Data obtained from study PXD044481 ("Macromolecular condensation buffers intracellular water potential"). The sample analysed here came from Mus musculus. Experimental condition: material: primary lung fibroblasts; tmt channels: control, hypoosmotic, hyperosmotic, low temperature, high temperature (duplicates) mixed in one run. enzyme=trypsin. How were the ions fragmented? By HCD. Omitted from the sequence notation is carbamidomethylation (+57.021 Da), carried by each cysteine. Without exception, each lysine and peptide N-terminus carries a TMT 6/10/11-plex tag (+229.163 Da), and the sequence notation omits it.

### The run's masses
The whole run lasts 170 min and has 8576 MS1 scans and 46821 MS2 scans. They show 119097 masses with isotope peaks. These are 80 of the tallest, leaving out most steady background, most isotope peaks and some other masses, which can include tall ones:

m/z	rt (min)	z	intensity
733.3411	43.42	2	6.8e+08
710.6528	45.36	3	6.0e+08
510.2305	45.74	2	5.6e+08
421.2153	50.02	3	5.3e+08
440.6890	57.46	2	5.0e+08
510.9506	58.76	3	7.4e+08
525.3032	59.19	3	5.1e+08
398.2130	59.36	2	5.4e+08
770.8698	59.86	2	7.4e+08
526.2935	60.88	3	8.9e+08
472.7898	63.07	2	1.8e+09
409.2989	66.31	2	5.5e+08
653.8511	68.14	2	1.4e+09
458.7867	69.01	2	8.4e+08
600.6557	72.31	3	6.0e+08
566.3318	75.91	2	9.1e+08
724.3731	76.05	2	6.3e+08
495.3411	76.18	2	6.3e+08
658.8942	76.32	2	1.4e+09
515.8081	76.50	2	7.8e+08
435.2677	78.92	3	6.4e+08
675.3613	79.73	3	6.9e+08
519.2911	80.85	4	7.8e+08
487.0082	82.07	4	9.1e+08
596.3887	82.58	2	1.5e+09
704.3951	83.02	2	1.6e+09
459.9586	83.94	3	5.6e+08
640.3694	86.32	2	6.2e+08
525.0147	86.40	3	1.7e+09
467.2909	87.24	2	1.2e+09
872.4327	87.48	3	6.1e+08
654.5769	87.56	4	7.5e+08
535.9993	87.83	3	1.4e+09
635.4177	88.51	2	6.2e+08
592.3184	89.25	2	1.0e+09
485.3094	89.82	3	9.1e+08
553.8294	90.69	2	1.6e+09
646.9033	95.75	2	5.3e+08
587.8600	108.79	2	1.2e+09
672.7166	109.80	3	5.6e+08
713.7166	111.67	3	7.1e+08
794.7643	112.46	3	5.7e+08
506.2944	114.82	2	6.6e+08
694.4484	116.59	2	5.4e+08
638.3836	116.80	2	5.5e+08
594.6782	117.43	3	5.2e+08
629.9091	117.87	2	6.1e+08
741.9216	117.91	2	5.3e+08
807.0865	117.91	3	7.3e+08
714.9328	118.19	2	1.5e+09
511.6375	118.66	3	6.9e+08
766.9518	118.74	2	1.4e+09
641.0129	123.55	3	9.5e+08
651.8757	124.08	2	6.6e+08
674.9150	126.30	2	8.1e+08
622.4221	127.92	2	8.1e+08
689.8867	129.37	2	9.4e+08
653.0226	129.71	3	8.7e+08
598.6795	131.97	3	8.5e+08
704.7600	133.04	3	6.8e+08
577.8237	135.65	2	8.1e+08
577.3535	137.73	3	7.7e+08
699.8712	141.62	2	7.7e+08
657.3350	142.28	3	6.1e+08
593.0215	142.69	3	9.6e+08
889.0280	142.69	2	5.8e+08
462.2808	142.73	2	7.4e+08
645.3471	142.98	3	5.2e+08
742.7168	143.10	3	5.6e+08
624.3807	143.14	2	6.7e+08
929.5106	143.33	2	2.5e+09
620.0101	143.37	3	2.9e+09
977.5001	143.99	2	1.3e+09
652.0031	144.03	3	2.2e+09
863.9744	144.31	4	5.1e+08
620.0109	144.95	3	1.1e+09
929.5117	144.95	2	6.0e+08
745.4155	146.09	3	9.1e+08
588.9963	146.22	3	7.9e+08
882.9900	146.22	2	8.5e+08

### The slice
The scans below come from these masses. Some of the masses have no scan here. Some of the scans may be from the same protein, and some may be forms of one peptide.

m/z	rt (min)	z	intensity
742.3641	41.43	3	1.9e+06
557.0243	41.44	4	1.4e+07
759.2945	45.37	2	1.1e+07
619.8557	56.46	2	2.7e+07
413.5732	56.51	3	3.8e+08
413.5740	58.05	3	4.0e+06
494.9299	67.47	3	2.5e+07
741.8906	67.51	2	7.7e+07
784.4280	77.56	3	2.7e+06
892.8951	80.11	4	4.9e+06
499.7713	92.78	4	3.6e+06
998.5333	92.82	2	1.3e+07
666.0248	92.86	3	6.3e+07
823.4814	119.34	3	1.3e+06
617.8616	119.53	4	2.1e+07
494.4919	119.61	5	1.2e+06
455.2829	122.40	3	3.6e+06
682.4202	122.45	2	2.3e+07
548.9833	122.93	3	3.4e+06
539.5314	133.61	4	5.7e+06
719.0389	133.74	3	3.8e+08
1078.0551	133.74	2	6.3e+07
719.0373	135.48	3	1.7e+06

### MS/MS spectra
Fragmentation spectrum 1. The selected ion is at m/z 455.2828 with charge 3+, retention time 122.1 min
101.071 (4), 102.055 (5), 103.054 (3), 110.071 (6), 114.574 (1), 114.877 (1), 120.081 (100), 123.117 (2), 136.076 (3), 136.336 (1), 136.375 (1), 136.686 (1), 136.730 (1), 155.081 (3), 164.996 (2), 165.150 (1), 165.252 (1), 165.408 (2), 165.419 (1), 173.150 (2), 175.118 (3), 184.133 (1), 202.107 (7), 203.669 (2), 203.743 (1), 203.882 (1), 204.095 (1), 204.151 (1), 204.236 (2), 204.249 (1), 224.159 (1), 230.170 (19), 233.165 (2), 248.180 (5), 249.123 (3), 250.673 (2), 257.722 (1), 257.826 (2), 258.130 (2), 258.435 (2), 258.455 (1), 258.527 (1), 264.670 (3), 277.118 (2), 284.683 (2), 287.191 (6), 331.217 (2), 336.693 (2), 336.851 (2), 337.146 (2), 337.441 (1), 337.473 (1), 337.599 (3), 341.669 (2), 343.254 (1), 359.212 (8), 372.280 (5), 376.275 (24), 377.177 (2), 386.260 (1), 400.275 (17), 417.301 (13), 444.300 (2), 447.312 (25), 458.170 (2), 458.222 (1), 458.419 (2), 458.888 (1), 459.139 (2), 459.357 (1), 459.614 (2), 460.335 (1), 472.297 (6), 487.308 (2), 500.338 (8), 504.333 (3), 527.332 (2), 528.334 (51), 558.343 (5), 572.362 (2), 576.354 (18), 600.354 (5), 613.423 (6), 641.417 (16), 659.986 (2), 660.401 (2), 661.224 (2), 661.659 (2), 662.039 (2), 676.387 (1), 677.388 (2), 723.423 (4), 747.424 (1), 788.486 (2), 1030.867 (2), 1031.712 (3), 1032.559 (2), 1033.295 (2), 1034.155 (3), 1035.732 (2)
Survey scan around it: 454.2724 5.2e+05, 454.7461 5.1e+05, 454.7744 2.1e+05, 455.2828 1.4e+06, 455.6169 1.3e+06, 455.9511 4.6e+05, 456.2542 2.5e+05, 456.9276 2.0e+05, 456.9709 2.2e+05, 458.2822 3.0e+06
Ions assigned:
y1 376.275
y2 447.312
y2++ 224.159
y3 576.354
y4 723.423
b1 287.191
b2 400.275
b3 528.334
b4 641.417
b5 788.486
y3-H2O 558.343
a2 372.280
a3 500.338
a4 613.423
int(FE-CO) 249.123
int(FE) 277.118
immonium Q 101.071
immonium E 102.055
immonium F 120.081
intact tag 230.170
Putative peptide: GLQLFEAK, probability 0.99
Source protein: Pleckstrin homology-like domain family A member 3 (Phlda3, Q9WV95)

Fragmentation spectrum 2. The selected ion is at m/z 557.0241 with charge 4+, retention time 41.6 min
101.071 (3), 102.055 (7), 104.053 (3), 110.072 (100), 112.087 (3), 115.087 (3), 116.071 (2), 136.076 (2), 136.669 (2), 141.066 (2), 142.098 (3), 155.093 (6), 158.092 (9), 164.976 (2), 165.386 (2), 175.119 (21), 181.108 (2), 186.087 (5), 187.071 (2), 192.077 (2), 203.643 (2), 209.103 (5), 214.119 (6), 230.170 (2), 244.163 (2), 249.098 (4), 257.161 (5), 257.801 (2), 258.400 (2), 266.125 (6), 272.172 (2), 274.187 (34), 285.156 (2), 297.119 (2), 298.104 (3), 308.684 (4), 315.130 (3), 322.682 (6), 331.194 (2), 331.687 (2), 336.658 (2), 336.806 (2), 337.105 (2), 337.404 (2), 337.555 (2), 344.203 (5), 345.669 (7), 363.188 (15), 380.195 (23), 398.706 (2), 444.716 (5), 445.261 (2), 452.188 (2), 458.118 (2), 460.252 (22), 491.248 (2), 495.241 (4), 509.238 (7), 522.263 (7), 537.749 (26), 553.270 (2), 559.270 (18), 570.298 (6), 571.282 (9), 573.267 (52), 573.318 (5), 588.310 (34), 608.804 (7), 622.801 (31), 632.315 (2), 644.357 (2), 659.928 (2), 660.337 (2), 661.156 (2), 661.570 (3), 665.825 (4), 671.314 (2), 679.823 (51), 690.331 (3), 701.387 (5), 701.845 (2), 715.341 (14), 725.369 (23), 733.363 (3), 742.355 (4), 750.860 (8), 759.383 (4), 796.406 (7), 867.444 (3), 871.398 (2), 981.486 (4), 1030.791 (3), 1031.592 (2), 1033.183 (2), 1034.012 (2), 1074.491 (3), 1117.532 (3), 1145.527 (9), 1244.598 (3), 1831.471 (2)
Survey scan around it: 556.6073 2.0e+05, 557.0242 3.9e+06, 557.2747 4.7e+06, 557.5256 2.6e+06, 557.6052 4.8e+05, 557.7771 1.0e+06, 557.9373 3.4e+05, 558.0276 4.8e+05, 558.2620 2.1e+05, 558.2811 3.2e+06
Ions assigned:
y1 175.119
y2 274.187
y4 460.252
y5 588.310
y6 725.369
y6++ 363.188
y7 796.406
y7++ 398.706
y8 867.444
y9 981.486
y9++ 491.248
b3 644.357
b3++ 322.682
b4 759.383
b4++ 380.195
b5++ 444.716
b6++ 509.238
b7 1074.491
b7++ 537.749
b8 1145.527
b8++ 573.267
b9 1244.598
b9++ 622.801
b10++ 679.823
b11++ 715.341
b12++ 750.860
y1-NH3 158.092
y2-NH3 257.161
y5-H2O 570.298
y5-NH3 571.282
b4-NH3 742.355
b5-NH3 871.398
b10-NH3++ 671.314
a8 1117.532
int(AH-CO) 181.108
int(NA) 186.087
int(EG) 187.071
int(AH) 209.103
int(VN) 214.119
int(HQ) 266.125
int(AVN) 285.156
int(QGE-H2O) 297.119
int(QGE) 315.130
int(HQGE) 452.188
immonium Q 101.071
immonium E 102.055
immonium H 110.072
immonium R-NH3 112.087
intact tag 230.170
Putative peptide: REEDEEGAVNAAHQGEVR, probability 0.99
Source protein: Versican core protein (Vcan, E9PYH0)

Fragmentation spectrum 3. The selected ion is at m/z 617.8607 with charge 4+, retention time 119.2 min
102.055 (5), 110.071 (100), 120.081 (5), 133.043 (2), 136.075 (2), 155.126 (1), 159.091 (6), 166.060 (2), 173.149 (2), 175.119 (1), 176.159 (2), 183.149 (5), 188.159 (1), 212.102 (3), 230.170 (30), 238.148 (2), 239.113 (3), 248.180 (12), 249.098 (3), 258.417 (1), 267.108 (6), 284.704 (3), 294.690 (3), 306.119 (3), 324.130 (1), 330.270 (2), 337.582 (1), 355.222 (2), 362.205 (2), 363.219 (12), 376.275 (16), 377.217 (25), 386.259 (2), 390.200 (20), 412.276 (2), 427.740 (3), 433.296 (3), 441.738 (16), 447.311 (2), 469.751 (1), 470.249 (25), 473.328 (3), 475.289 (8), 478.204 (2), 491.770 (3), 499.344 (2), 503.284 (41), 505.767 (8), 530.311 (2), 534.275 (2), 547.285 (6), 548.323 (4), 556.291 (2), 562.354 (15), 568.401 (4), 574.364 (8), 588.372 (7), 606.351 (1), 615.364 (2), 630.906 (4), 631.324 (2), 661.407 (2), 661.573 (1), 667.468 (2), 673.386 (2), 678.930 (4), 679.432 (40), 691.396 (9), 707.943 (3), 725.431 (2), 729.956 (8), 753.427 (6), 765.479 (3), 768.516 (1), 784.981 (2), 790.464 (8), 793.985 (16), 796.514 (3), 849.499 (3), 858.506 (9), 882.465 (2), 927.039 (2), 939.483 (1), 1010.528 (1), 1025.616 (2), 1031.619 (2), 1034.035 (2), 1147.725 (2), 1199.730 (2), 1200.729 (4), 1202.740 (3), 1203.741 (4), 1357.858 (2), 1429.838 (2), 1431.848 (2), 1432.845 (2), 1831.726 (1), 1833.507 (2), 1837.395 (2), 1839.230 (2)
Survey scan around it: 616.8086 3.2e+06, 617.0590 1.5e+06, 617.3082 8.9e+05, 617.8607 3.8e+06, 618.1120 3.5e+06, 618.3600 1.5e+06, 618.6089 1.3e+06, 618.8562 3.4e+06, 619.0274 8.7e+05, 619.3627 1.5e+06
Ions assigned:
y1 376.275
y2 562.354
y3 691.396
y4 790.464
y5 1147.725
y5++ 574.364
y6++ 630.906
y7 1357.858
y7++ 679.432
y8++ 729.956
y9++ 765.479
y10++ 793.985
y11++ 858.506
y12++ 927.039
b1 390.200
b2 503.284
b4 753.427
b4++ 377.217
b5 882.465
b5++ 441.738
b6 939.483
b6++ 470.249
b7 1010.528
b7++ 505.767
b8++ 556.291
y3-H2O 673.386
y10-H2O++ 784.981
y11-H2O++ 849.499
b8-H2O++ 547.285
a1 362.205
a2 475.289
a3 588.372
a4 725.431
int(HE-CO) 239.113
int(HE-H2O) 249.098
int(HE) 267.108
int(HEG-H2O) 306.119
int(HEG) 324.130
int(PIK) 568.401
int(PIKV) 667.468
int(PIKVE) 796.514
immonium E 102.055
immonium H 110.071
immonium C(cam) 133.043
immonium W 159.091
intact tag 230.170
Putative peptide: CLIHEGATPIKVEWK, probability 0.99
Source protein: a variant or close relative of Basement membrane-specific heparan sulfate proteoglycan core protein (Hspg2, Q05793)

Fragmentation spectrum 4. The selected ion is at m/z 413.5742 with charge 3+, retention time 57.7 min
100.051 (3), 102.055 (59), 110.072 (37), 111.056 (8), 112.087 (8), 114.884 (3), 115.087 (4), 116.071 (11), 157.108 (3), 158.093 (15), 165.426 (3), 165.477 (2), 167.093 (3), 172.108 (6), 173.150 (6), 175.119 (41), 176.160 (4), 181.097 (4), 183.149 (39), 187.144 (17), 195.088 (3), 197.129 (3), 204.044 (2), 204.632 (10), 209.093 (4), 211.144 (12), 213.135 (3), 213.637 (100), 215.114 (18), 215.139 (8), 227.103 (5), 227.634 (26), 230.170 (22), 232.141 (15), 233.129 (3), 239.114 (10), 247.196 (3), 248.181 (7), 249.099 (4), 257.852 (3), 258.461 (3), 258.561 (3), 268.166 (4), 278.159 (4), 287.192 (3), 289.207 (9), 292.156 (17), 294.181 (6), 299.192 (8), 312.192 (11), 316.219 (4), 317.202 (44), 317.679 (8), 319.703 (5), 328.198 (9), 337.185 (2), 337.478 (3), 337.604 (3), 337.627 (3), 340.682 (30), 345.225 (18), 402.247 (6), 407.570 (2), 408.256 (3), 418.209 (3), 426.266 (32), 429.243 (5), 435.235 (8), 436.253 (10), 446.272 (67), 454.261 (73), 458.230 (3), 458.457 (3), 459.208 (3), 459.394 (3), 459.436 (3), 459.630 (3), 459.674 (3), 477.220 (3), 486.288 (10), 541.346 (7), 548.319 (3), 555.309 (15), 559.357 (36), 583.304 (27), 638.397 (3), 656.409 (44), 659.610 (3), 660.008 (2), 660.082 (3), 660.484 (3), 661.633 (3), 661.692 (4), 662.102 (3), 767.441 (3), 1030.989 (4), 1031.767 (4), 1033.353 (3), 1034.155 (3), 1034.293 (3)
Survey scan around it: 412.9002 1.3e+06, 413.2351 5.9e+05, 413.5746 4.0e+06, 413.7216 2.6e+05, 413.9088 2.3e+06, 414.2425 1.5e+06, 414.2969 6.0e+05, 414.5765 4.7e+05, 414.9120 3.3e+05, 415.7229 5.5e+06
Ions assigned:
y1 175.119
y2 232.141
y3 345.225
y4 446.272
y5 559.357
y6 656.409
b1 317.202
b2 454.261
b2++ 227.634
b3 583.304
b3++ 292.156
b4++ 340.682
y1-H2O 157.108
y1-NH3 158.093
y2-NH3 215.114
y3-NH3 328.198
y4-NH3 429.243
y5-H2O 541.346
y6-H2O 638.397
y6-H2O++ 319.703
y7-H2O 767.441
b2-H2O 436.253
a1 289.207
a2 426.266
a3 555.309
prec-H2O+++ 407.570
int(PL-CO) 183.149
int(LT-CO) 187.144
int(LT-H2O) 197.129
int(EP-H2O) 209.093
int(PL) 211.144
int(LT) 215.139
int(EP) 227.103
int(PLT-H2O) 294.181
int(PLT) 312.192
immonium E 102.055
immonium H 110.072
immonium R-NH3 112.087
intact tag 230.170
Putative peptide: SHEPLTLGR, probability 0.99
Source protein: a variant or close relative of Basement membrane-specific heparan sulfate proteoglycan core protein (Hspg2, Q05793)

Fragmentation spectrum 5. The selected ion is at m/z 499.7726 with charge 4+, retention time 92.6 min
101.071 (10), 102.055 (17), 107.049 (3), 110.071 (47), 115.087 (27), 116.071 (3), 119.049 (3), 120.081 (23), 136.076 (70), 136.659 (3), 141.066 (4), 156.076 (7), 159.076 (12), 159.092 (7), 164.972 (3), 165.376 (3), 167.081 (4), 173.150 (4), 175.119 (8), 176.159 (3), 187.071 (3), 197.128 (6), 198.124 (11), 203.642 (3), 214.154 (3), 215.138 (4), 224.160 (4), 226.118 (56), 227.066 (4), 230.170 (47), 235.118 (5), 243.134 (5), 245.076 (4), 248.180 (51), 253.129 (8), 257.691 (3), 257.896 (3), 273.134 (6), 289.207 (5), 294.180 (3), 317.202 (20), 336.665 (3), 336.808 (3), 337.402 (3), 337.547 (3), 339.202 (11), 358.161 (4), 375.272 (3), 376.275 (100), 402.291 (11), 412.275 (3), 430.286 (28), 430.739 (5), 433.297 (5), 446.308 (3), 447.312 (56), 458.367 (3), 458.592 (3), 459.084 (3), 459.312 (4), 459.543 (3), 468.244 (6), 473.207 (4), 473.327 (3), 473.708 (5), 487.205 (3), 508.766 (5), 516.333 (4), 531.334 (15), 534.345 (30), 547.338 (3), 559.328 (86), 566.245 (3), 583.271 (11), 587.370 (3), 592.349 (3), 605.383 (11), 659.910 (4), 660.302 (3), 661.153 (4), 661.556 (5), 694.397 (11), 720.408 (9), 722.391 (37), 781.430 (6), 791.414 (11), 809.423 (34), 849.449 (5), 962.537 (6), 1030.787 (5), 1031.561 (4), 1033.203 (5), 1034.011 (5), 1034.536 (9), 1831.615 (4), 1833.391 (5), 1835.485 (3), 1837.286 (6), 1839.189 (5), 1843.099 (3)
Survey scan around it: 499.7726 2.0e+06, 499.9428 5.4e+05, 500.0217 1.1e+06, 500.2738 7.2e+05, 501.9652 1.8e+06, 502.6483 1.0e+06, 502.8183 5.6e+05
Ions assigned:
y1 376.275
y2 447.312
y2++ 224.160
y3 534.345
y4 605.383
y5 720.408
y6 849.449
y7 962.537
b1 317.202
b2 430.286
b3 559.328
b4 722.391
b5 809.423
b7 1034.536
y3-H2O 516.333
y4-H2O 587.370
b2-H2O 412.275
b5-H2O 791.414
a1 289.207
a2 402.291
a3 531.334
a4 694.397
a5 781.430
int(AS-H2O) 141.066
int(AS) 159.076
int(DA) 187.071
int(PQ-CO) 198.124
int(IE-CO) 215.138
int(PQ) 226.118
int(ED-H2O) 227.066
int(IE) 243.134
int(ED) 245.076
int(PQL) 339.202
int(LED) 358.161
int(PQLE) 468.244
int(PQLED) 583.271
immonium Q 101.071
immonium E 102.055
immonium Y 136.076
intact tag 230.170
Putative peptide: SIEYSPQLEDASAK, probability 0.99
Source protein: Basement membrane-specific heparan sulfate proteoglycan core protein (Hspg2, Q05793)

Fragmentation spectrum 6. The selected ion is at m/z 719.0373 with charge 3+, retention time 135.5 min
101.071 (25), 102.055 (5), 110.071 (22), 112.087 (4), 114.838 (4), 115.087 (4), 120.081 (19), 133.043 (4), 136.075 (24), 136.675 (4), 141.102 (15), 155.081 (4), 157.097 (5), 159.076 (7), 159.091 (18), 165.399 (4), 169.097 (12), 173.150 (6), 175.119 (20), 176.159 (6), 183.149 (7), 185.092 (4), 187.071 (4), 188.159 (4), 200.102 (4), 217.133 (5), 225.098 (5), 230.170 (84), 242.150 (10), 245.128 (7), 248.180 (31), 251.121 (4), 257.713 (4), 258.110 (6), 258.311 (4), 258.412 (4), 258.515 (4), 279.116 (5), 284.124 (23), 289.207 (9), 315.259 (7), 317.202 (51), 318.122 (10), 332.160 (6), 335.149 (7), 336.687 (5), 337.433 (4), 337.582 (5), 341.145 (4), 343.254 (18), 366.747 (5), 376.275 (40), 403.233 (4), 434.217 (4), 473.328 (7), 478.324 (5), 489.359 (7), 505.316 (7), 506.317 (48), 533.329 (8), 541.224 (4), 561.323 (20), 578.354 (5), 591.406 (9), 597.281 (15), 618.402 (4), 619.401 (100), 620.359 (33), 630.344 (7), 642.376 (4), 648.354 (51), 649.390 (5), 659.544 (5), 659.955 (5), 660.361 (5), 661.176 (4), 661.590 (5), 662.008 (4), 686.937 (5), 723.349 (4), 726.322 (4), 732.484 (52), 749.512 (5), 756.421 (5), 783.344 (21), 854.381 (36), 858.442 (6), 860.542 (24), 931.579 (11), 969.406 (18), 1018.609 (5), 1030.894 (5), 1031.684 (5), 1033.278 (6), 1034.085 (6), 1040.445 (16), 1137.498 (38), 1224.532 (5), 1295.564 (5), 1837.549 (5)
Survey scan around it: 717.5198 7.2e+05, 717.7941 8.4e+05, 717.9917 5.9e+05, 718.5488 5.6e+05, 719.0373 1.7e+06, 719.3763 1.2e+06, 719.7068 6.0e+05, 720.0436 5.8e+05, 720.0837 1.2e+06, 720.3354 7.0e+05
Ions assigned:
y1 175.119
y2 335.149
y3 434.217
y4 597.281
y5 726.322
y6 783.344
y7 854.381
y8 969.406
y9 1040.445
y10 1137.498
y11 1224.532
y12 1295.564
b1 343.254
b2 506.317
b3 619.401
b4 732.484
b5 860.542
b6 931.579
b7 1018.609
y2-NH3 318.122
a1 315.259
a2 478.324
a3 591.406
int(ADA) 258.110
int(PAD) 284.124
int(PADAGE) 541.224
immonium Q 101.071
immonium E 102.055
immonium R-NH3 112.087
immonium C(cam) 133.043
immonium Y 136.075
intact tag 230.170
Putative peptide: LYILQASPADAGEYVCR, probability 0.99
Source protein: a variant or close relative of Basement membrane-specific heparan sulfate proteoglycan core protein (Hspg2, Q05793)

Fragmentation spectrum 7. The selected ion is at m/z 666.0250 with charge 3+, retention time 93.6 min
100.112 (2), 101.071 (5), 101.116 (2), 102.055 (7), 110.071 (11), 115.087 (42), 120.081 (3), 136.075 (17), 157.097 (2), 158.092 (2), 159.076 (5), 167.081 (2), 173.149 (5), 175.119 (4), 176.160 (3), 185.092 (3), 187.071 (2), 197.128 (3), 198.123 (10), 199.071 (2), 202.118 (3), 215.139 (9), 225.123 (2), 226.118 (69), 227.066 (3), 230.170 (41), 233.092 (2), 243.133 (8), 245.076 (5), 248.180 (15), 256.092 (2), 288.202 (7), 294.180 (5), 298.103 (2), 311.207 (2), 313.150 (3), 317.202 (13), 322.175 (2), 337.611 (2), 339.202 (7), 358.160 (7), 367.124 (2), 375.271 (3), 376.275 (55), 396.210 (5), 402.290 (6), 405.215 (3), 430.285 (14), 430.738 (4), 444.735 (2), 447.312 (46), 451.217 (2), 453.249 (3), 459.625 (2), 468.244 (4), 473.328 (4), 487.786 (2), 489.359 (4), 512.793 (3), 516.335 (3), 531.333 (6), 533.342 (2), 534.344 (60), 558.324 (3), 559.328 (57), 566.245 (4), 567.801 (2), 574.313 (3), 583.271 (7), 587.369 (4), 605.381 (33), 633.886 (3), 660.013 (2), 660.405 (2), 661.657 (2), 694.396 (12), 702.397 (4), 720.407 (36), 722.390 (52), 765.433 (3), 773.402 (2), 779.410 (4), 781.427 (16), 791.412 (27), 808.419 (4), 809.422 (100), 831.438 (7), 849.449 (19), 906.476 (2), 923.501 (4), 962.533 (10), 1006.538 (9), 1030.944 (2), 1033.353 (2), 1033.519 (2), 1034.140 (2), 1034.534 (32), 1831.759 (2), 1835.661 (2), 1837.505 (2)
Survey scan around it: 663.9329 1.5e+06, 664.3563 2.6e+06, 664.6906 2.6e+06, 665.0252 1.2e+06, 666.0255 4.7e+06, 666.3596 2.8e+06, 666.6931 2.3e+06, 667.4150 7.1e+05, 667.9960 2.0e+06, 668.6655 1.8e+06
The same neutral mass as scan 5, in a different charge state. Shared peaks include scan 5's b7, y1, y2, y3, y4, y5, y6 and y7.
Ions assigned:
y1 376.275
y2 447.312
y3 534.344
y4 605.381
y5 720.407
y6 849.449
y7 962.533
b1 317.202
b2 430.285
b3 559.328
b4 722.390
b5 809.422
b6 906.476
b7 1034.534
y3-H2O 516.335
y4-H2O 587.369
y5-H2O 702.397
y6-H2O 831.438
b5-H2O 791.412
a2 402.290
a3 531.333
a4 694.396
a5 781.427
a7 1006.538
int(SP-CO) 157.097
int(AS) 159.076
int(SP-H2O) 167.081
int(SP) 185.092
int(DA) 187.071
int(PQ-CO) 198.123
int(IE-CO) 215.139
int(IE-H2O) 225.123
int(PQ) 226.118
int(ED-H2O) 227.066
int(IE) 243.133
int(ED) 245.076
int(SPQ) 313.150
int(PQL) 339.202
int(LED) 358.160
int(PQLE) 468.244
int(PQLED) 583.271
immonium Q 101.071
immonium E 102.055
immonium Y 136.075
intact tag 230.170
Putative peptide: SIEYSPQLEDASAK, probability 0.99
Source protein: Basement membrane-specific heparan sulfate proteoglycan core protein (Hspg2, Q05793)

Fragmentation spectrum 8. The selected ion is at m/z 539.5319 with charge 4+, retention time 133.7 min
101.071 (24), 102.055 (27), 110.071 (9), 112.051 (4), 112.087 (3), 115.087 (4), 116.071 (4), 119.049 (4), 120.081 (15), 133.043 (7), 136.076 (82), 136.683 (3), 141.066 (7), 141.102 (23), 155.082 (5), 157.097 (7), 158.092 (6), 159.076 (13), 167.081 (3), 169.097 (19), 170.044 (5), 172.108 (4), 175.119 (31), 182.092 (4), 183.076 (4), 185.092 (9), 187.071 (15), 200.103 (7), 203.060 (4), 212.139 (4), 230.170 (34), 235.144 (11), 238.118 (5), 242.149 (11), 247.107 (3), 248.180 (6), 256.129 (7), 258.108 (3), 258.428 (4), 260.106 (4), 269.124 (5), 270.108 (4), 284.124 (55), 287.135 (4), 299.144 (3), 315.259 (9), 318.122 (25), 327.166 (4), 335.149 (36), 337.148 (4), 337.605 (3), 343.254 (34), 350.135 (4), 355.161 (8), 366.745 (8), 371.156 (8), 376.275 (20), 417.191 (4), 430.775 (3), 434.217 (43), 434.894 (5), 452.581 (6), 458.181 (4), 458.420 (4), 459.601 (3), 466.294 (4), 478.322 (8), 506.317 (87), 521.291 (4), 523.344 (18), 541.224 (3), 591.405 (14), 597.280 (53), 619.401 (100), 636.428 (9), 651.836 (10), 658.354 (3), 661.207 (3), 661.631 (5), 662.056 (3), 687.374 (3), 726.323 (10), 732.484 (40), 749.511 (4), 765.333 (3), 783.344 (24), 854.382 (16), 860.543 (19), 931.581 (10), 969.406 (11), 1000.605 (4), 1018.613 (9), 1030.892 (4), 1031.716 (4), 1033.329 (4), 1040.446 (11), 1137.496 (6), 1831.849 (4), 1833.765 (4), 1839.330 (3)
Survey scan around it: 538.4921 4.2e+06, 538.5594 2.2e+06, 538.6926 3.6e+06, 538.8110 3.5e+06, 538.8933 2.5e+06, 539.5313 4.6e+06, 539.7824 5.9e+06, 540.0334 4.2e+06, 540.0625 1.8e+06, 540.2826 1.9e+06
Same neutral mass as scan 6, in a different charge state, but 2 min earlier. Shared peaks include that scan's y3, y4, y5, y6, y7, y8, y9 and y10.
Ions assigned:
y1 175.119
y2 335.149
y3 434.217
y4 597.280
y4++ 299.144
y5 726.323
y6 783.344
y7 854.382
y8 969.406
y9 1040.446
y10 1137.496
b1 343.254
b2 506.317
b3 619.401
b4 732.484
b5 860.543
b6 931.581
b7 1018.613
y1-NH3 158.092
y2-NH3 318.122
y3-NH3 417.191
y6-H2O 765.333
b7-H2O 1000.605
a1 315.259
a2 478.322
a3 591.405
int(AS-H2O) 141.066
int(PA-CO) 141.102
int(SP-CO) 157.097
int(AS) 159.076
int(SP-H2O) 167.081
int(PA) 169.097
int(QA-CO) 172.108
int(SP) 185.092
int(AD) 187.071
int(QA) 200.103
int(ASP-H2O) 238.118
int(LQ) 242.149
int(ASP) 256.129
int(ADA) 258.108
int(VC) 260.106
int(QAS-H2O) 269.124
int(PAD) 284.124
int(QAS) 287.135
int(ASPA) 327.166
int(GEY) 350.135
int(PADA) 355.161
int(SPAD) 371.156
int(PADAGE) 541.224
immonium Q 101.071
immonium E 102.055
immonium R-NH3 112.087
immonium C(cam) 133.043
immonium Y 136.076
intact tag 230.170
Putative peptide: LYILQASPADAGEYVCR, probability 0.99
Source protein: a variant or close relative of Basement membrane-specific heparan sulfate proteoglycan core protein (Hspg2, Q05793)

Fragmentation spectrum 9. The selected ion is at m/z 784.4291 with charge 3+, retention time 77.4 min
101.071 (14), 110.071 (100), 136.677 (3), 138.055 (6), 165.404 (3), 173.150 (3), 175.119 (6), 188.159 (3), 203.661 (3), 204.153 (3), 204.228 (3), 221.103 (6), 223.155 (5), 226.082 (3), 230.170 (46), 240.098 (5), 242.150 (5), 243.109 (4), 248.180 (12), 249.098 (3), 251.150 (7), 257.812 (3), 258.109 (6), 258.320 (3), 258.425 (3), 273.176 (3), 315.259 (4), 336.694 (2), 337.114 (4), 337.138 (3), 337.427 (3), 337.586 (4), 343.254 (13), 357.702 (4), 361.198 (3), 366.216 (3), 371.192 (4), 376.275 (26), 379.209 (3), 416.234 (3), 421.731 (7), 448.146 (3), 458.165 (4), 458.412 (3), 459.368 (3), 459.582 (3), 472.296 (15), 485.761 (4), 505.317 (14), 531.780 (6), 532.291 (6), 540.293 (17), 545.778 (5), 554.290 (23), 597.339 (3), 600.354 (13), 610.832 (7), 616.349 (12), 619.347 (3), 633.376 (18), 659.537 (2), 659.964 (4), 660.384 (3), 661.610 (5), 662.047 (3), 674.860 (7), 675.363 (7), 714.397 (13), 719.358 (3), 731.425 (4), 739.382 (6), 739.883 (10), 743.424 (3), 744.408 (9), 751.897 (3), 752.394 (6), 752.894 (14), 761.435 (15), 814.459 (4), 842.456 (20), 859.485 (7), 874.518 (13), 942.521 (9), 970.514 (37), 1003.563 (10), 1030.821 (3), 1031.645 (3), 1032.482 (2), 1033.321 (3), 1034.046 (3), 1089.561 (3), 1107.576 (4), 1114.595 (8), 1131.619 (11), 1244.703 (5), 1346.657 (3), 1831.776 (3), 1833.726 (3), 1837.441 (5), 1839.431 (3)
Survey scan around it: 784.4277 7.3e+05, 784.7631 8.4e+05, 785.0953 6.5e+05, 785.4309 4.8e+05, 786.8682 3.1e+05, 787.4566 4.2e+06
Ions assigned:
y1 376.275
y2 505.317
y3 633.376
y4 761.435
y5 874.518
y6 1003.563
y7 1131.619
y8 1244.703
b1 343.254
b2 472.296
b3 600.354
b4 714.397
b5 842.456
b6 970.514
b7 1107.576
b7++ 554.290
b8++ 610.832
b9++ 674.860
b10++ 739.382
y3-NH3 616.349
y4-H2O 743.424
y4-NH3 744.408
y7-NH3 1114.595
b7-H2O 1089.561
b7-NH3++ 545.778
a1 315.259
a5 814.459
a6 942.521
int(HL-CO) 223.155
int(EQ-H2O) 240.098
int(LQ) 242.150
int(QN) 243.109
int(HL) 251.150
int(EQ) 258.109
int(LQE) 371.192
int(QHL) 379.209
immonium Q 101.071
immonium H 110.071
intact tag 230.170
b9++ isotope 675.363
b10++ isotope 739.883
Putative peptide: LEQNQQHLQELQQEK, probability 0.99
Source protein: Lys-63-specific deubiquitinase BRCC36 (Brcc3, P46737)

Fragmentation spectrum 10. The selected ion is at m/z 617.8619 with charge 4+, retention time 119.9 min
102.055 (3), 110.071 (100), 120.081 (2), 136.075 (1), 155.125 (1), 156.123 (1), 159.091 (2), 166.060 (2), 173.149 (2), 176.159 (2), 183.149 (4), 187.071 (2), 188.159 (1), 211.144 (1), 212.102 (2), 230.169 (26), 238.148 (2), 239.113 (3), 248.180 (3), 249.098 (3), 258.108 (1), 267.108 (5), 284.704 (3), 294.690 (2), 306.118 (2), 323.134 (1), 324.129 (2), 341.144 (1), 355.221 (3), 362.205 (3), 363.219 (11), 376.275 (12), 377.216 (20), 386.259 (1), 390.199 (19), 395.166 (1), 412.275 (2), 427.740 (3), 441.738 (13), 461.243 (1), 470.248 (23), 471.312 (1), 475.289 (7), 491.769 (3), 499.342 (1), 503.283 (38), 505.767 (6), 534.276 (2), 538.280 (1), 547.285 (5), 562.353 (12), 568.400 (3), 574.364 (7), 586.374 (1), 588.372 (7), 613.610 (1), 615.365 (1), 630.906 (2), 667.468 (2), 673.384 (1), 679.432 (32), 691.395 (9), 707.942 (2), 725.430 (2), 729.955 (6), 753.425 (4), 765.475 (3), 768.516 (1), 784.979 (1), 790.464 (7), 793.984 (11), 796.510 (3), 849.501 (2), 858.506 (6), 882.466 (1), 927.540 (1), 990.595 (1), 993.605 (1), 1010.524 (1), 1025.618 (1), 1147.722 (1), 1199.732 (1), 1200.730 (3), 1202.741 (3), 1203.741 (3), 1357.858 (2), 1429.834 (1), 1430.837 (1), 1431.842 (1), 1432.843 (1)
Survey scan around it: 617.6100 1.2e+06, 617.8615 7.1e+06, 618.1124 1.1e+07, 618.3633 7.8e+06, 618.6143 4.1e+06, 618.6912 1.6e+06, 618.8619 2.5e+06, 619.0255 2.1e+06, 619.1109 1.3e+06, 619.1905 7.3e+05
The same precursor as scan 3. Recurring here: that scan's y5++, y6++, y7, y7++, y8++, y9++, y10++ and y11++.
Ions assigned:
y1 376.275
y2 562.353
y3 691.395
y4 790.464
y5 1147.722
y5++ 574.364
y6++ 630.906
y7 1357.858
y7++ 679.432
y8++ 729.955
y9++ 765.475
y10++ 793.984
y11++ 858.506
b1 390.199
b2 503.283
b4 753.425
b4++ 377.216
b5 882.466
b5++ 441.738
b6++ 470.248
b7 1010.524
b7++ 505.767
y3-H2O 673.384
y10-H2O++ 784.979
y11-H2O++ 849.501
b6-H2O++ 461.243
b8-H2O++ 547.285
a1 362.205
a2 475.289
a3 588.372
a4 725.430
prec-NH3++++ 613.610
int(PI-CO) 183.149
int(EG) 187.071
int(PI) 211.144
int(HE-CO) 239.113
int(HE-H2O) 249.098
int(EGA) 258.108
int(HE) 267.108
int(HEG-H2O) 306.118
int(HEG) 324.129
int(HEGA) 395.166
int(PIK) 568.400
int(KVE) 586.374
int(PIKV) 667.468
int(PIKVE) 796.510
immonium E 102.055
immonium H 110.071
immonium W 159.091
intact tag 230.169
Putative peptide: CLIHEGATPIKVEWK, probability 0.99
Source protein: a variant or close relative of Basement membrane-specific heparan sulfate proteoglycan core protein (Hspg2, Q05793)

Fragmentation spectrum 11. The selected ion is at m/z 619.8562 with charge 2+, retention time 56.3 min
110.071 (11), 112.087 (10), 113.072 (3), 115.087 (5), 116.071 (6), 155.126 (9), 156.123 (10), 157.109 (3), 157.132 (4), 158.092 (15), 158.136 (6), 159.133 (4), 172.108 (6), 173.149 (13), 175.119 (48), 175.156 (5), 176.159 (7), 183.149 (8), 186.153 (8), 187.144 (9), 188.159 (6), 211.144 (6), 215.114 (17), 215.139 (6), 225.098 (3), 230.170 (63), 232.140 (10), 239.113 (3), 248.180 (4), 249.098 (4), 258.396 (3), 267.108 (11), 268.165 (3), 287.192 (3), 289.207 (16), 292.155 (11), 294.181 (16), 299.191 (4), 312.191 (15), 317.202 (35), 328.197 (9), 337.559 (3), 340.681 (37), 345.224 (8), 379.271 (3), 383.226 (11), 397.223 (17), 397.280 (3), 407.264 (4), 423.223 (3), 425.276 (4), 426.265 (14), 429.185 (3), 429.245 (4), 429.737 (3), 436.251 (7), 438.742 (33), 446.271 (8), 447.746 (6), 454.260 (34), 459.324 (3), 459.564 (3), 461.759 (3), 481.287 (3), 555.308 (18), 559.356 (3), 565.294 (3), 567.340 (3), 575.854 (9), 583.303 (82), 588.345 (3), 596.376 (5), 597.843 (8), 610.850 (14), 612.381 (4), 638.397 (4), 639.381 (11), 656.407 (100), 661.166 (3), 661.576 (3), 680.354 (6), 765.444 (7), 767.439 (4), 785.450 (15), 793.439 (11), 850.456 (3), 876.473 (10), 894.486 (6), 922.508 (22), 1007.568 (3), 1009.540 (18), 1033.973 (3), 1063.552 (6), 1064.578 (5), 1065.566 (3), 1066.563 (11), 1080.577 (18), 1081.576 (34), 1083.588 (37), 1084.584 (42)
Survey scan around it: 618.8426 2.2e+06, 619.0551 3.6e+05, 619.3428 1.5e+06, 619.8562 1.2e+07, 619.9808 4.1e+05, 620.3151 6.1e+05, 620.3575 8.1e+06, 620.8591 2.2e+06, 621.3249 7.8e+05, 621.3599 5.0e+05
Same neutral mass as scan 4, in a different charge state. Shared peaks include that scan's b3, b4++, y1, y2, y3, y4, y5 and y6.
Ions assigned:
y1 175.119
y2 232.140
y3 345.224
y4 446.271
y5 559.356
y6 656.407
y7 785.450
y8 922.508
y8++ 461.759
b1 317.202
b2 454.260
b3 583.303
b4 680.354
b4++ 340.681
b5 793.439
b5++ 397.223
b6 894.486
b6++ 447.746
b7 1007.568
y1-H2O 157.109
y1-NH3 158.092
y2-NH3 215.114
y3-NH3 328.197
y4-NH3 429.245
y6-H2O 638.397
y6-NH3 639.381
y7-H2O 767.439
b2-H2O 436.251
b3-H2O 565.294
b6-H2O 876.473
b6-H2O++ 438.742
a1 289.207
a2 426.265
a3 555.308
a5 765.444
prec-H2O++ 610.850
int(PL-CO) 183.149
int(LT-CO) 187.144
int(PL) 211.144
int(LT) 215.139
int(HE-CO) 239.113
int(HE-H2O) 249.098
int(HE) 267.108
int(PLT-H2O) 294.181
int(PLT) 312.191
int(PLTL) 425.276
immonium H 110.071
immonium R-NH3 112.087
intact tag 230.170
Putative peptide: SHEPLTLGR, probability 0.99
Source protein: a variant or close relative of Basement membrane-specific heparan sulfate proteoglycan core protein (Hspg2, Q05793)

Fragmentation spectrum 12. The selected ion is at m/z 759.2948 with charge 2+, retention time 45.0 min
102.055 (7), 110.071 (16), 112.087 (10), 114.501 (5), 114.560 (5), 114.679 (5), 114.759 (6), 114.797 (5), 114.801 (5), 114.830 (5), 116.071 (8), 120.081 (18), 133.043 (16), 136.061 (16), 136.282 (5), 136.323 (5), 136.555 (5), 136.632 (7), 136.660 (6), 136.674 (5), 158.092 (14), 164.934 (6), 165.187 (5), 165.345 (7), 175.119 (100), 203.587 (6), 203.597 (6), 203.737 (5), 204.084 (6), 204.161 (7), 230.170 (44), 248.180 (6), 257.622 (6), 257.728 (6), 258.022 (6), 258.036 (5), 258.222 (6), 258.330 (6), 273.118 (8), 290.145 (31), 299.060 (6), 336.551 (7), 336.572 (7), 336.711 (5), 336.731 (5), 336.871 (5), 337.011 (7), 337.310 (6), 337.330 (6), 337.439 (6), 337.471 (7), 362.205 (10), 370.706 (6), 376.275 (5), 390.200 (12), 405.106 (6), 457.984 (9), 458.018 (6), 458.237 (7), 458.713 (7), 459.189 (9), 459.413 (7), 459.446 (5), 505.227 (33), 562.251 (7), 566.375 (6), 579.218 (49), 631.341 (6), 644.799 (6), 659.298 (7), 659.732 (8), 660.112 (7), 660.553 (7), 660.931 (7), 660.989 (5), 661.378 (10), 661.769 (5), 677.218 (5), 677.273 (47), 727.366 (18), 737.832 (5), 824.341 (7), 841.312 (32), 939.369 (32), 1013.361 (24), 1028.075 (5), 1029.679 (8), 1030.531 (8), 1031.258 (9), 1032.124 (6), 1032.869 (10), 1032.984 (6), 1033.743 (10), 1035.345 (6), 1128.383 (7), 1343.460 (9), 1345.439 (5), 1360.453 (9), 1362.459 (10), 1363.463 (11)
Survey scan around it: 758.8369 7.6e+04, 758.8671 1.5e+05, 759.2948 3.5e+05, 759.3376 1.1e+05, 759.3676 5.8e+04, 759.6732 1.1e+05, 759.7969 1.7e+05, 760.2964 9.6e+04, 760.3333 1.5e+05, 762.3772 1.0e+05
Ions assigned:
y1 175.119
y2 290.145
y4 579.218
y6 841.312
y8 1013.361
y9 1128.383
b1 390.200
b2 505.227
b3 562.251
b4 677.273
b5 824.341
b6 939.369
b9 1343.460
y1-NH3 158.092
y2-NH3 273.118
y5-NH3 677.218
a1 362.205
int(DCE) 405.106
immonium E 102.055
immonium R-NH3 112.087
immonium F 120.081
immonium C(cam) 133.043
intact tag 230.170
Putative peptide: CDGDFDCEDR, probability 0.99
Source protein: Basement membrane-specific heparan sulfate proteoglycan core protein (Hspg2, Q05793)

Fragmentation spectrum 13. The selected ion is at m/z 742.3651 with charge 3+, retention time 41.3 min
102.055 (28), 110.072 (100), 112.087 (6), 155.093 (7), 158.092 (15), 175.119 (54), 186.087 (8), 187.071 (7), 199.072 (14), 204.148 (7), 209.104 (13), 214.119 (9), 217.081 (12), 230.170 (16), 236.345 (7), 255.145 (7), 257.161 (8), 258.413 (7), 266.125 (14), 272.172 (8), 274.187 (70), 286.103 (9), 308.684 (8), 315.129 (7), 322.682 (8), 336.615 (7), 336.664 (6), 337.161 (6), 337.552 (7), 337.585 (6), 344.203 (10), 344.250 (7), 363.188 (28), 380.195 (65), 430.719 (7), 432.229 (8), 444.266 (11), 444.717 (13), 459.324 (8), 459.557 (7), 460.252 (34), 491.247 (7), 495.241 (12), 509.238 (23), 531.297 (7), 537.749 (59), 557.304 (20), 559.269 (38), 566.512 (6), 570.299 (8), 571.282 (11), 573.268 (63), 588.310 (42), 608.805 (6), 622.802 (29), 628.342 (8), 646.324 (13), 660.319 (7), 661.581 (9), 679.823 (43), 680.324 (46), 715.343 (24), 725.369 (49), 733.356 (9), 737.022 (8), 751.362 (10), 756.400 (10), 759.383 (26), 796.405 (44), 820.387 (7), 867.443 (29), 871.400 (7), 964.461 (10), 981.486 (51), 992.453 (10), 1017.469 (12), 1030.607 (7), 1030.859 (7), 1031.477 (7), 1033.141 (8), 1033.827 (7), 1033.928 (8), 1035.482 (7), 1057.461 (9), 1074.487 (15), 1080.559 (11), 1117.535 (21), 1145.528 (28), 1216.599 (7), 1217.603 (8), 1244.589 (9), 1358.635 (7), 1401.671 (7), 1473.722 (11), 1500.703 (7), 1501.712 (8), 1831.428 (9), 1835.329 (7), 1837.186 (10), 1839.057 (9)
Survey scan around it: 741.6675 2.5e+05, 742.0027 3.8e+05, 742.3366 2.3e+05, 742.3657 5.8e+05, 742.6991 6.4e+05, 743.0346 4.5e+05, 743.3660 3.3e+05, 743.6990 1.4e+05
Same neutral mass as scan 2, in a different charge state and at about the same time. The peaks in common include scan 2's y4, y5, y6, y6++, y7, y8, y9 and y9++.
Ions assigned:
y1 175.119
y2 274.187
y4 460.252
y5 588.310
y6 725.369
y6++ 363.188
y7 796.405
y8 867.443
y9 981.486
y9++ 491.247
y10 1080.559
b3++ 322.682
b4 759.383
b4++ 380.195
b5++ 444.717
b6 1017.469
b6++ 509.238
b7 1074.487
b7++ 537.749
b8 1145.528
b8++ 573.268
b9 1244.589
b9++ 622.802
b10 1358.635
b10++ 679.823
b11++ 715.343
b12 1500.703
y1-NH3 158.092
y2-NH3 257.161
y5-H2O 570.299
y5-NH3 571.282
y9-NH3 964.461
b5-NH3 871.400
b7-NH3 1057.461
a8 1117.535
a9 1216.599
int(NA) 186.087
int(EG) 187.071
int(AH) 209.104
int(VN) 214.119
int(HQ) 266.125
int(QGE) 315.129
int(AHQ) 337.161
immonium E 102.055
immonium H 110.072
immonium R-NH3 112.087
intact tag 230.170
b10++ isotope 680.324
a9 isotope 1217.603
b12 isotope 1501.712
Putative peptide: REEDEEGAVNAAHQGEVR, probability 0.99
Source protein: Versican core protein (Vcan, E9PYH0)

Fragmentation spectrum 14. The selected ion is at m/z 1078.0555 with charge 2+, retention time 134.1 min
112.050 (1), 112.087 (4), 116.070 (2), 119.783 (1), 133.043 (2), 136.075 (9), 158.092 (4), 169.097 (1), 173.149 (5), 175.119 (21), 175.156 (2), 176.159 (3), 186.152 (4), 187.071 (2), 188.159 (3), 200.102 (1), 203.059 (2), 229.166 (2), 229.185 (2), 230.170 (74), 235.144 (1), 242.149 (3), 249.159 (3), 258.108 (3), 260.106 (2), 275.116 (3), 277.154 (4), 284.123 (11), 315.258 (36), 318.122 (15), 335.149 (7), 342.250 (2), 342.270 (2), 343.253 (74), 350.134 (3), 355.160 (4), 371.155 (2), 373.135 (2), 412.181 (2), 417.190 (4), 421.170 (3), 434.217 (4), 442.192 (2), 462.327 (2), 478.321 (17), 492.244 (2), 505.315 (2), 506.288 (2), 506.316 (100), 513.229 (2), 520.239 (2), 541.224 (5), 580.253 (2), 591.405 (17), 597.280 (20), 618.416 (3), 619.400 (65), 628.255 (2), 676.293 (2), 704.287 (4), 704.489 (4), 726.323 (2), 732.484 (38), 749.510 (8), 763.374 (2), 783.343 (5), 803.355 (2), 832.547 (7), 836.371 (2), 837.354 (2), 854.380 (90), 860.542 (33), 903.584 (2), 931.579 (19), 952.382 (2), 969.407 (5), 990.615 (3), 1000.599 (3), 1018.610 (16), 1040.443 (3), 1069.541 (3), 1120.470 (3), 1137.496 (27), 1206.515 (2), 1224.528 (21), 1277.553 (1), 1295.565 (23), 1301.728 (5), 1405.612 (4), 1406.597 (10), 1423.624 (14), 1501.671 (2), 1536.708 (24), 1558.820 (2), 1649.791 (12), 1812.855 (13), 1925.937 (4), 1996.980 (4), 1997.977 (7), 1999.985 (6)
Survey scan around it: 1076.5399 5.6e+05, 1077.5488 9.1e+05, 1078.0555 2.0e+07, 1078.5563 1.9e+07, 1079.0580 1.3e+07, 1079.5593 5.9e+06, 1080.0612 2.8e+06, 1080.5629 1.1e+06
The same neutral mass as scan 8, at another charge and at about the same time. Recurring here: scan 8's y3, y4, y5, y6, y7, y8, y9 and y10.
Ions assigned:
y1 175.119
y2 335.149
y3 434.217
y4 597.280
y5 726.323
y6 783.343
y7 854.380
y8 969.407
y9 1040.443
y10 1137.496
y11 1224.528
y12 1295.565
y13 1423.624
y14 1536.708
y15 1649.791
y16 1812.855
b1 343.253
b2 506.316
b3 619.400
b4 732.484
b5 860.542
b6 931.579
b7 1018.610
b10 1301.728
b13 1558.820
y1-NH3 158.092
y2-NH3 318.122
y3-NH3 417.190
y4-NH3 580.253
y7-H2O 836.371
y7-NH3 837.354
y8-NH3 952.382
y10-NH3 1120.470
y11-H2O 1206.515
y12-H2O 1277.553
y13-H2O 1405.612
y13-NH3 1406.597
b7-H2O 1000.599
a1 315.258
a2 478.321
a3 591.405
a4 704.489
a5 832.547
a6 903.584
a7 990.615
prec-NH3++ 1069.541
int(PA) 169.097
int(AD) 187.071
int(QA) 200.102
int(LQ) 242.149
int(YI-CO) 249.159
int(ADA) 258.108
int(VC) 260.106
int(YI) 277.154
int(PAD) 284.123
int(GEY) 350.134
int(PADA) 355.160
int(SPAD) 371.155
int(DAGE) 373.135
int(PADAG) 412.181
int(AGEY) 421.170
int(PADAGE) 541.224
immonium R-NH3 112.087
immonium C(cam) 133.043
immonium Y 136.075
intact tag 230.170
Putative peptide: LYILQASPADAGEYVCR, probability 0.99
Source protein: a variant or close relative of Basement membrane-specific heparan sulfate proteoglycan core protein (Hspg2, Q05793)

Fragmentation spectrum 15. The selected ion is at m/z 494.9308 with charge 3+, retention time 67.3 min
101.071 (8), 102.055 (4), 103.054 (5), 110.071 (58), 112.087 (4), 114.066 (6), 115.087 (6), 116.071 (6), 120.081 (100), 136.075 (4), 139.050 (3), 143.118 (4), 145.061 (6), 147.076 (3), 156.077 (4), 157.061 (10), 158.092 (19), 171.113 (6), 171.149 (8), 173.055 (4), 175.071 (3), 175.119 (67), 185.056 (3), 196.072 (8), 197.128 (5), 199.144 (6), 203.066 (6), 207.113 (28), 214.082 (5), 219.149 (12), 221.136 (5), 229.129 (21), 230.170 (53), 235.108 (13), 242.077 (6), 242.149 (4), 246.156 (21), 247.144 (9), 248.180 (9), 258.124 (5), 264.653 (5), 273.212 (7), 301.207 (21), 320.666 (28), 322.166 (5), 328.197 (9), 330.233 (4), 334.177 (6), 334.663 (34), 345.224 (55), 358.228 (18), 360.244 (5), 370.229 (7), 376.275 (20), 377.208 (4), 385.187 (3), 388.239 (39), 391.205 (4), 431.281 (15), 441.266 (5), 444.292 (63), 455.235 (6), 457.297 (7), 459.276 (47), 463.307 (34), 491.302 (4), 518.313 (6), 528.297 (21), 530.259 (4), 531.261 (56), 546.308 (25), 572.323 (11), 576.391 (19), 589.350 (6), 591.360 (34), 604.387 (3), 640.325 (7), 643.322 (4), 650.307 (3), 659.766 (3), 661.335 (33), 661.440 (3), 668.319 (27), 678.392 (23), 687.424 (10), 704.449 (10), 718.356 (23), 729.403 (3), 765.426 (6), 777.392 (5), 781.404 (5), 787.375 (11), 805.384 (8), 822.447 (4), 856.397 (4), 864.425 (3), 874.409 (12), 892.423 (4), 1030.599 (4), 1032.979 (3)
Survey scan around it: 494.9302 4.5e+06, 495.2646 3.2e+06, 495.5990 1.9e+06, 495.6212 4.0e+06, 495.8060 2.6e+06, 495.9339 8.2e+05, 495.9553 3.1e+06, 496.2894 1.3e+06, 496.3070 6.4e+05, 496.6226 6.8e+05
Ions assigned:
y1 175.119
y2 246.156
y3 345.224
y4 444.292
y5 591.360
y6 678.392
y7 765.426
y8 822.447
b1 301.207
b2 388.239
b3 459.276
b4 546.308
b5 661.335
b6 718.356
b7 805.384
b8 892.423
y1-NH3 158.092
y2-NH3 229.129
y3-NH3 328.197
b2-H2O 370.229
b3-H2O 441.266
b4-H2O 528.297
b5-H2O 643.322
b7-H2O 787.375
b8-H2O 874.409
a1 273.212
a2 360.244
a3 431.281
a4 518.313
a7 777.392
a8 864.425
int(VA-CO) 143.118
int(GS) 145.061
int(SS-CO) 147.076
int(SS-H2O) 157.061
int(VA) 171.113
int(VV-CO) 171.149
int(DG) 173.055
int(SS) 175.071
int(SD-H2O) 185.056
int(VV) 199.144
int(SD) 203.066
int(SF-CO) 207.113
int(FV-CO) 219.149
int(SF) 235.108
int(FV) 247.144
int(SFV) 334.177
immonium R-NH3 112.087
immonium F 120.081
intact tag 230.170
Putative peptide: ASASDGSSFVVAR, probability 0.99
Source protein: Golgi-associated plant pathogenesis-related protein 1 (Glipr2, Q9CYL5)
Further peaks fit a co-eluting peptide: EGDHLQISK [z=3] - y1 376.275, y2 463.307, b3 531.261, y3 576.391, b4 668.319, y4 704.449, b5 781.404

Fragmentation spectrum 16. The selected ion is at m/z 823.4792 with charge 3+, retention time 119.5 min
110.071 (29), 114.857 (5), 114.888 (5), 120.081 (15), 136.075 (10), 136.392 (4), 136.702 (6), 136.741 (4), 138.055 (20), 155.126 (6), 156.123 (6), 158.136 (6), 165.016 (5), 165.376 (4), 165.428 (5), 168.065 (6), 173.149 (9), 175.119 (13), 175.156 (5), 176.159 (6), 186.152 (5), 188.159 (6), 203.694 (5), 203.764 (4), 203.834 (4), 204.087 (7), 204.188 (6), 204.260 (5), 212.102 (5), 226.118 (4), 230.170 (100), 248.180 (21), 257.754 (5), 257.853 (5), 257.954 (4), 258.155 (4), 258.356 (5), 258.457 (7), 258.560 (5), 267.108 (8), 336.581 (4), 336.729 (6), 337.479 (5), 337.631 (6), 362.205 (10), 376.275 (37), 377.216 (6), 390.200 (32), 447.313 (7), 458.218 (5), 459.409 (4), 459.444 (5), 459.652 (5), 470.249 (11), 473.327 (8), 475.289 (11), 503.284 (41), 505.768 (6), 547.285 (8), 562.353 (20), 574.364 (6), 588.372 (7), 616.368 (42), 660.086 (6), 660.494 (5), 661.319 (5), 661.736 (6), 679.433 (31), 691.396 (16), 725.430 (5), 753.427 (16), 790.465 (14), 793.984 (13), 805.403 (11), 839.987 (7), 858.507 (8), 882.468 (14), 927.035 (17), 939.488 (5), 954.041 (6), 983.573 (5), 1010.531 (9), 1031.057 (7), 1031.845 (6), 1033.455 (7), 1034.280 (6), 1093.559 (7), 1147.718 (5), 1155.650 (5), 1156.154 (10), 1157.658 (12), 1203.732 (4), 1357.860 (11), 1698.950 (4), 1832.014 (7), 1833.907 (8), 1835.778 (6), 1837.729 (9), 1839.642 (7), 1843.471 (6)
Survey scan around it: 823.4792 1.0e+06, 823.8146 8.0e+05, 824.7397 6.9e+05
The same neutral mass as scan 3, in a different charge state and at about the same time. The peaks in common include scan 3's y4, y5, y5++, y7, y7++, y10++, y11++ and y12++.
Ions assigned:
y1 376.275
y2 562.353
y3 691.396
y4 790.465
y5 1147.718
y5++ 574.364
y7 1357.860
y7++ 679.433
y10++ 793.984
y11++ 858.507
y12++ 927.035
y13++ 983.573
b1 390.200
b2 503.284
b3 616.368
b4 753.427
b4++ 377.216
b5 882.468
b6 939.488
b6++ 470.249
b7 1010.531
b7++ 505.768
b11++ 839.987
b13++ 954.041
b8-H2O 1093.559
b8-H2O++ 547.285
a1 362.205
a2 475.289
a3 588.372
a4 725.430
int(HE) 267.108
immonium H 110.071
intact tag 230.170
Putative peptide: CLIHEGATPIKVEWK, probability 0.99
Source protein: a variant or close relative of Basement membrane-specific heparan sulfate proteoglycan core protein (Hspg2, Q05793)

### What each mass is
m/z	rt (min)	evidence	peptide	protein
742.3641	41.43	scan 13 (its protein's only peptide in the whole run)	REEDEEGAVNAAHQGEVR	Vcan (rests on one peptide)
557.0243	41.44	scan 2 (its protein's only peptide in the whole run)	REEDEEGAVNAAHQGEVR	Vcan (rests on one peptide)
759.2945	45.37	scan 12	CDGDFDCEDR	Hspg2
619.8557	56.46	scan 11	SHEPLTLGR	a variant or close relative of Hspg2
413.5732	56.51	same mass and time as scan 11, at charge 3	SHEPLTLGR	a variant or close relative of Hspg2
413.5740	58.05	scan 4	SHEPLTLGR	a variant or close relative of Hspg2
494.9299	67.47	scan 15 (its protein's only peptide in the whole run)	ASASDGSSFVVAR	Glipr2 (rests on one peptide)
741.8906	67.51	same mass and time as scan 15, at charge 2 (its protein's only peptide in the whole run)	ASASDGSSFVVAR	Glipr2 (rests on one peptide)
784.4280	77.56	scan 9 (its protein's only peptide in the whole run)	LEQNQQHLQELQQEK	Brcc3 (rests on one peptide)
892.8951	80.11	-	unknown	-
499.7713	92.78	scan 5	SIEYSPQLEDASAK	Hspg2
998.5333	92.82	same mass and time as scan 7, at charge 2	SIEYSPQLEDASAK	Hspg2
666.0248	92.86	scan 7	SIEYSPQLEDASAK	Hspg2
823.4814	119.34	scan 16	CLIHEGATPIKVEWK	a variant or close relative of Hspg2
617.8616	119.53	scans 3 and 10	CLIHEGATPIKVEWK	a variant or close relative of Hspg2
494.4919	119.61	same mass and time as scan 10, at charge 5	CLIHEGATPIKVEWK	a variant or close relative of Hspg2
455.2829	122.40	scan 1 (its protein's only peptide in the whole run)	GLQLFEAK	Phlda3 (rests on one peptide)
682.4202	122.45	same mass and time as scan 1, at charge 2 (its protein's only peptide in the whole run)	GLQLFEAK	Phlda3 (rests on one peptide)
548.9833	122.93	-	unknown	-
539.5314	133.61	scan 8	LYILQASPADAGEYVCR	a variant or close relative of Hspg2
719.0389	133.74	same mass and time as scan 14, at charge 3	LYILQASPADAGEYVCR	a variant or close relative of Hspg2
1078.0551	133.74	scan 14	LYILQASPADAGEYVCR	a variant or close relative of Hspg2
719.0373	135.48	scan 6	LYILQASPADAGEYVCR	a variant or close relative of Hspg2

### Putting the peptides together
- Scans 3, 4, 5, 6, 7, 8, 10, 11, 12, 14 and 16: 5 peptides of Basement membrane-specific heparan sulfate proteoglycan core protein (Hspg2, Q05793) or of its close relatives.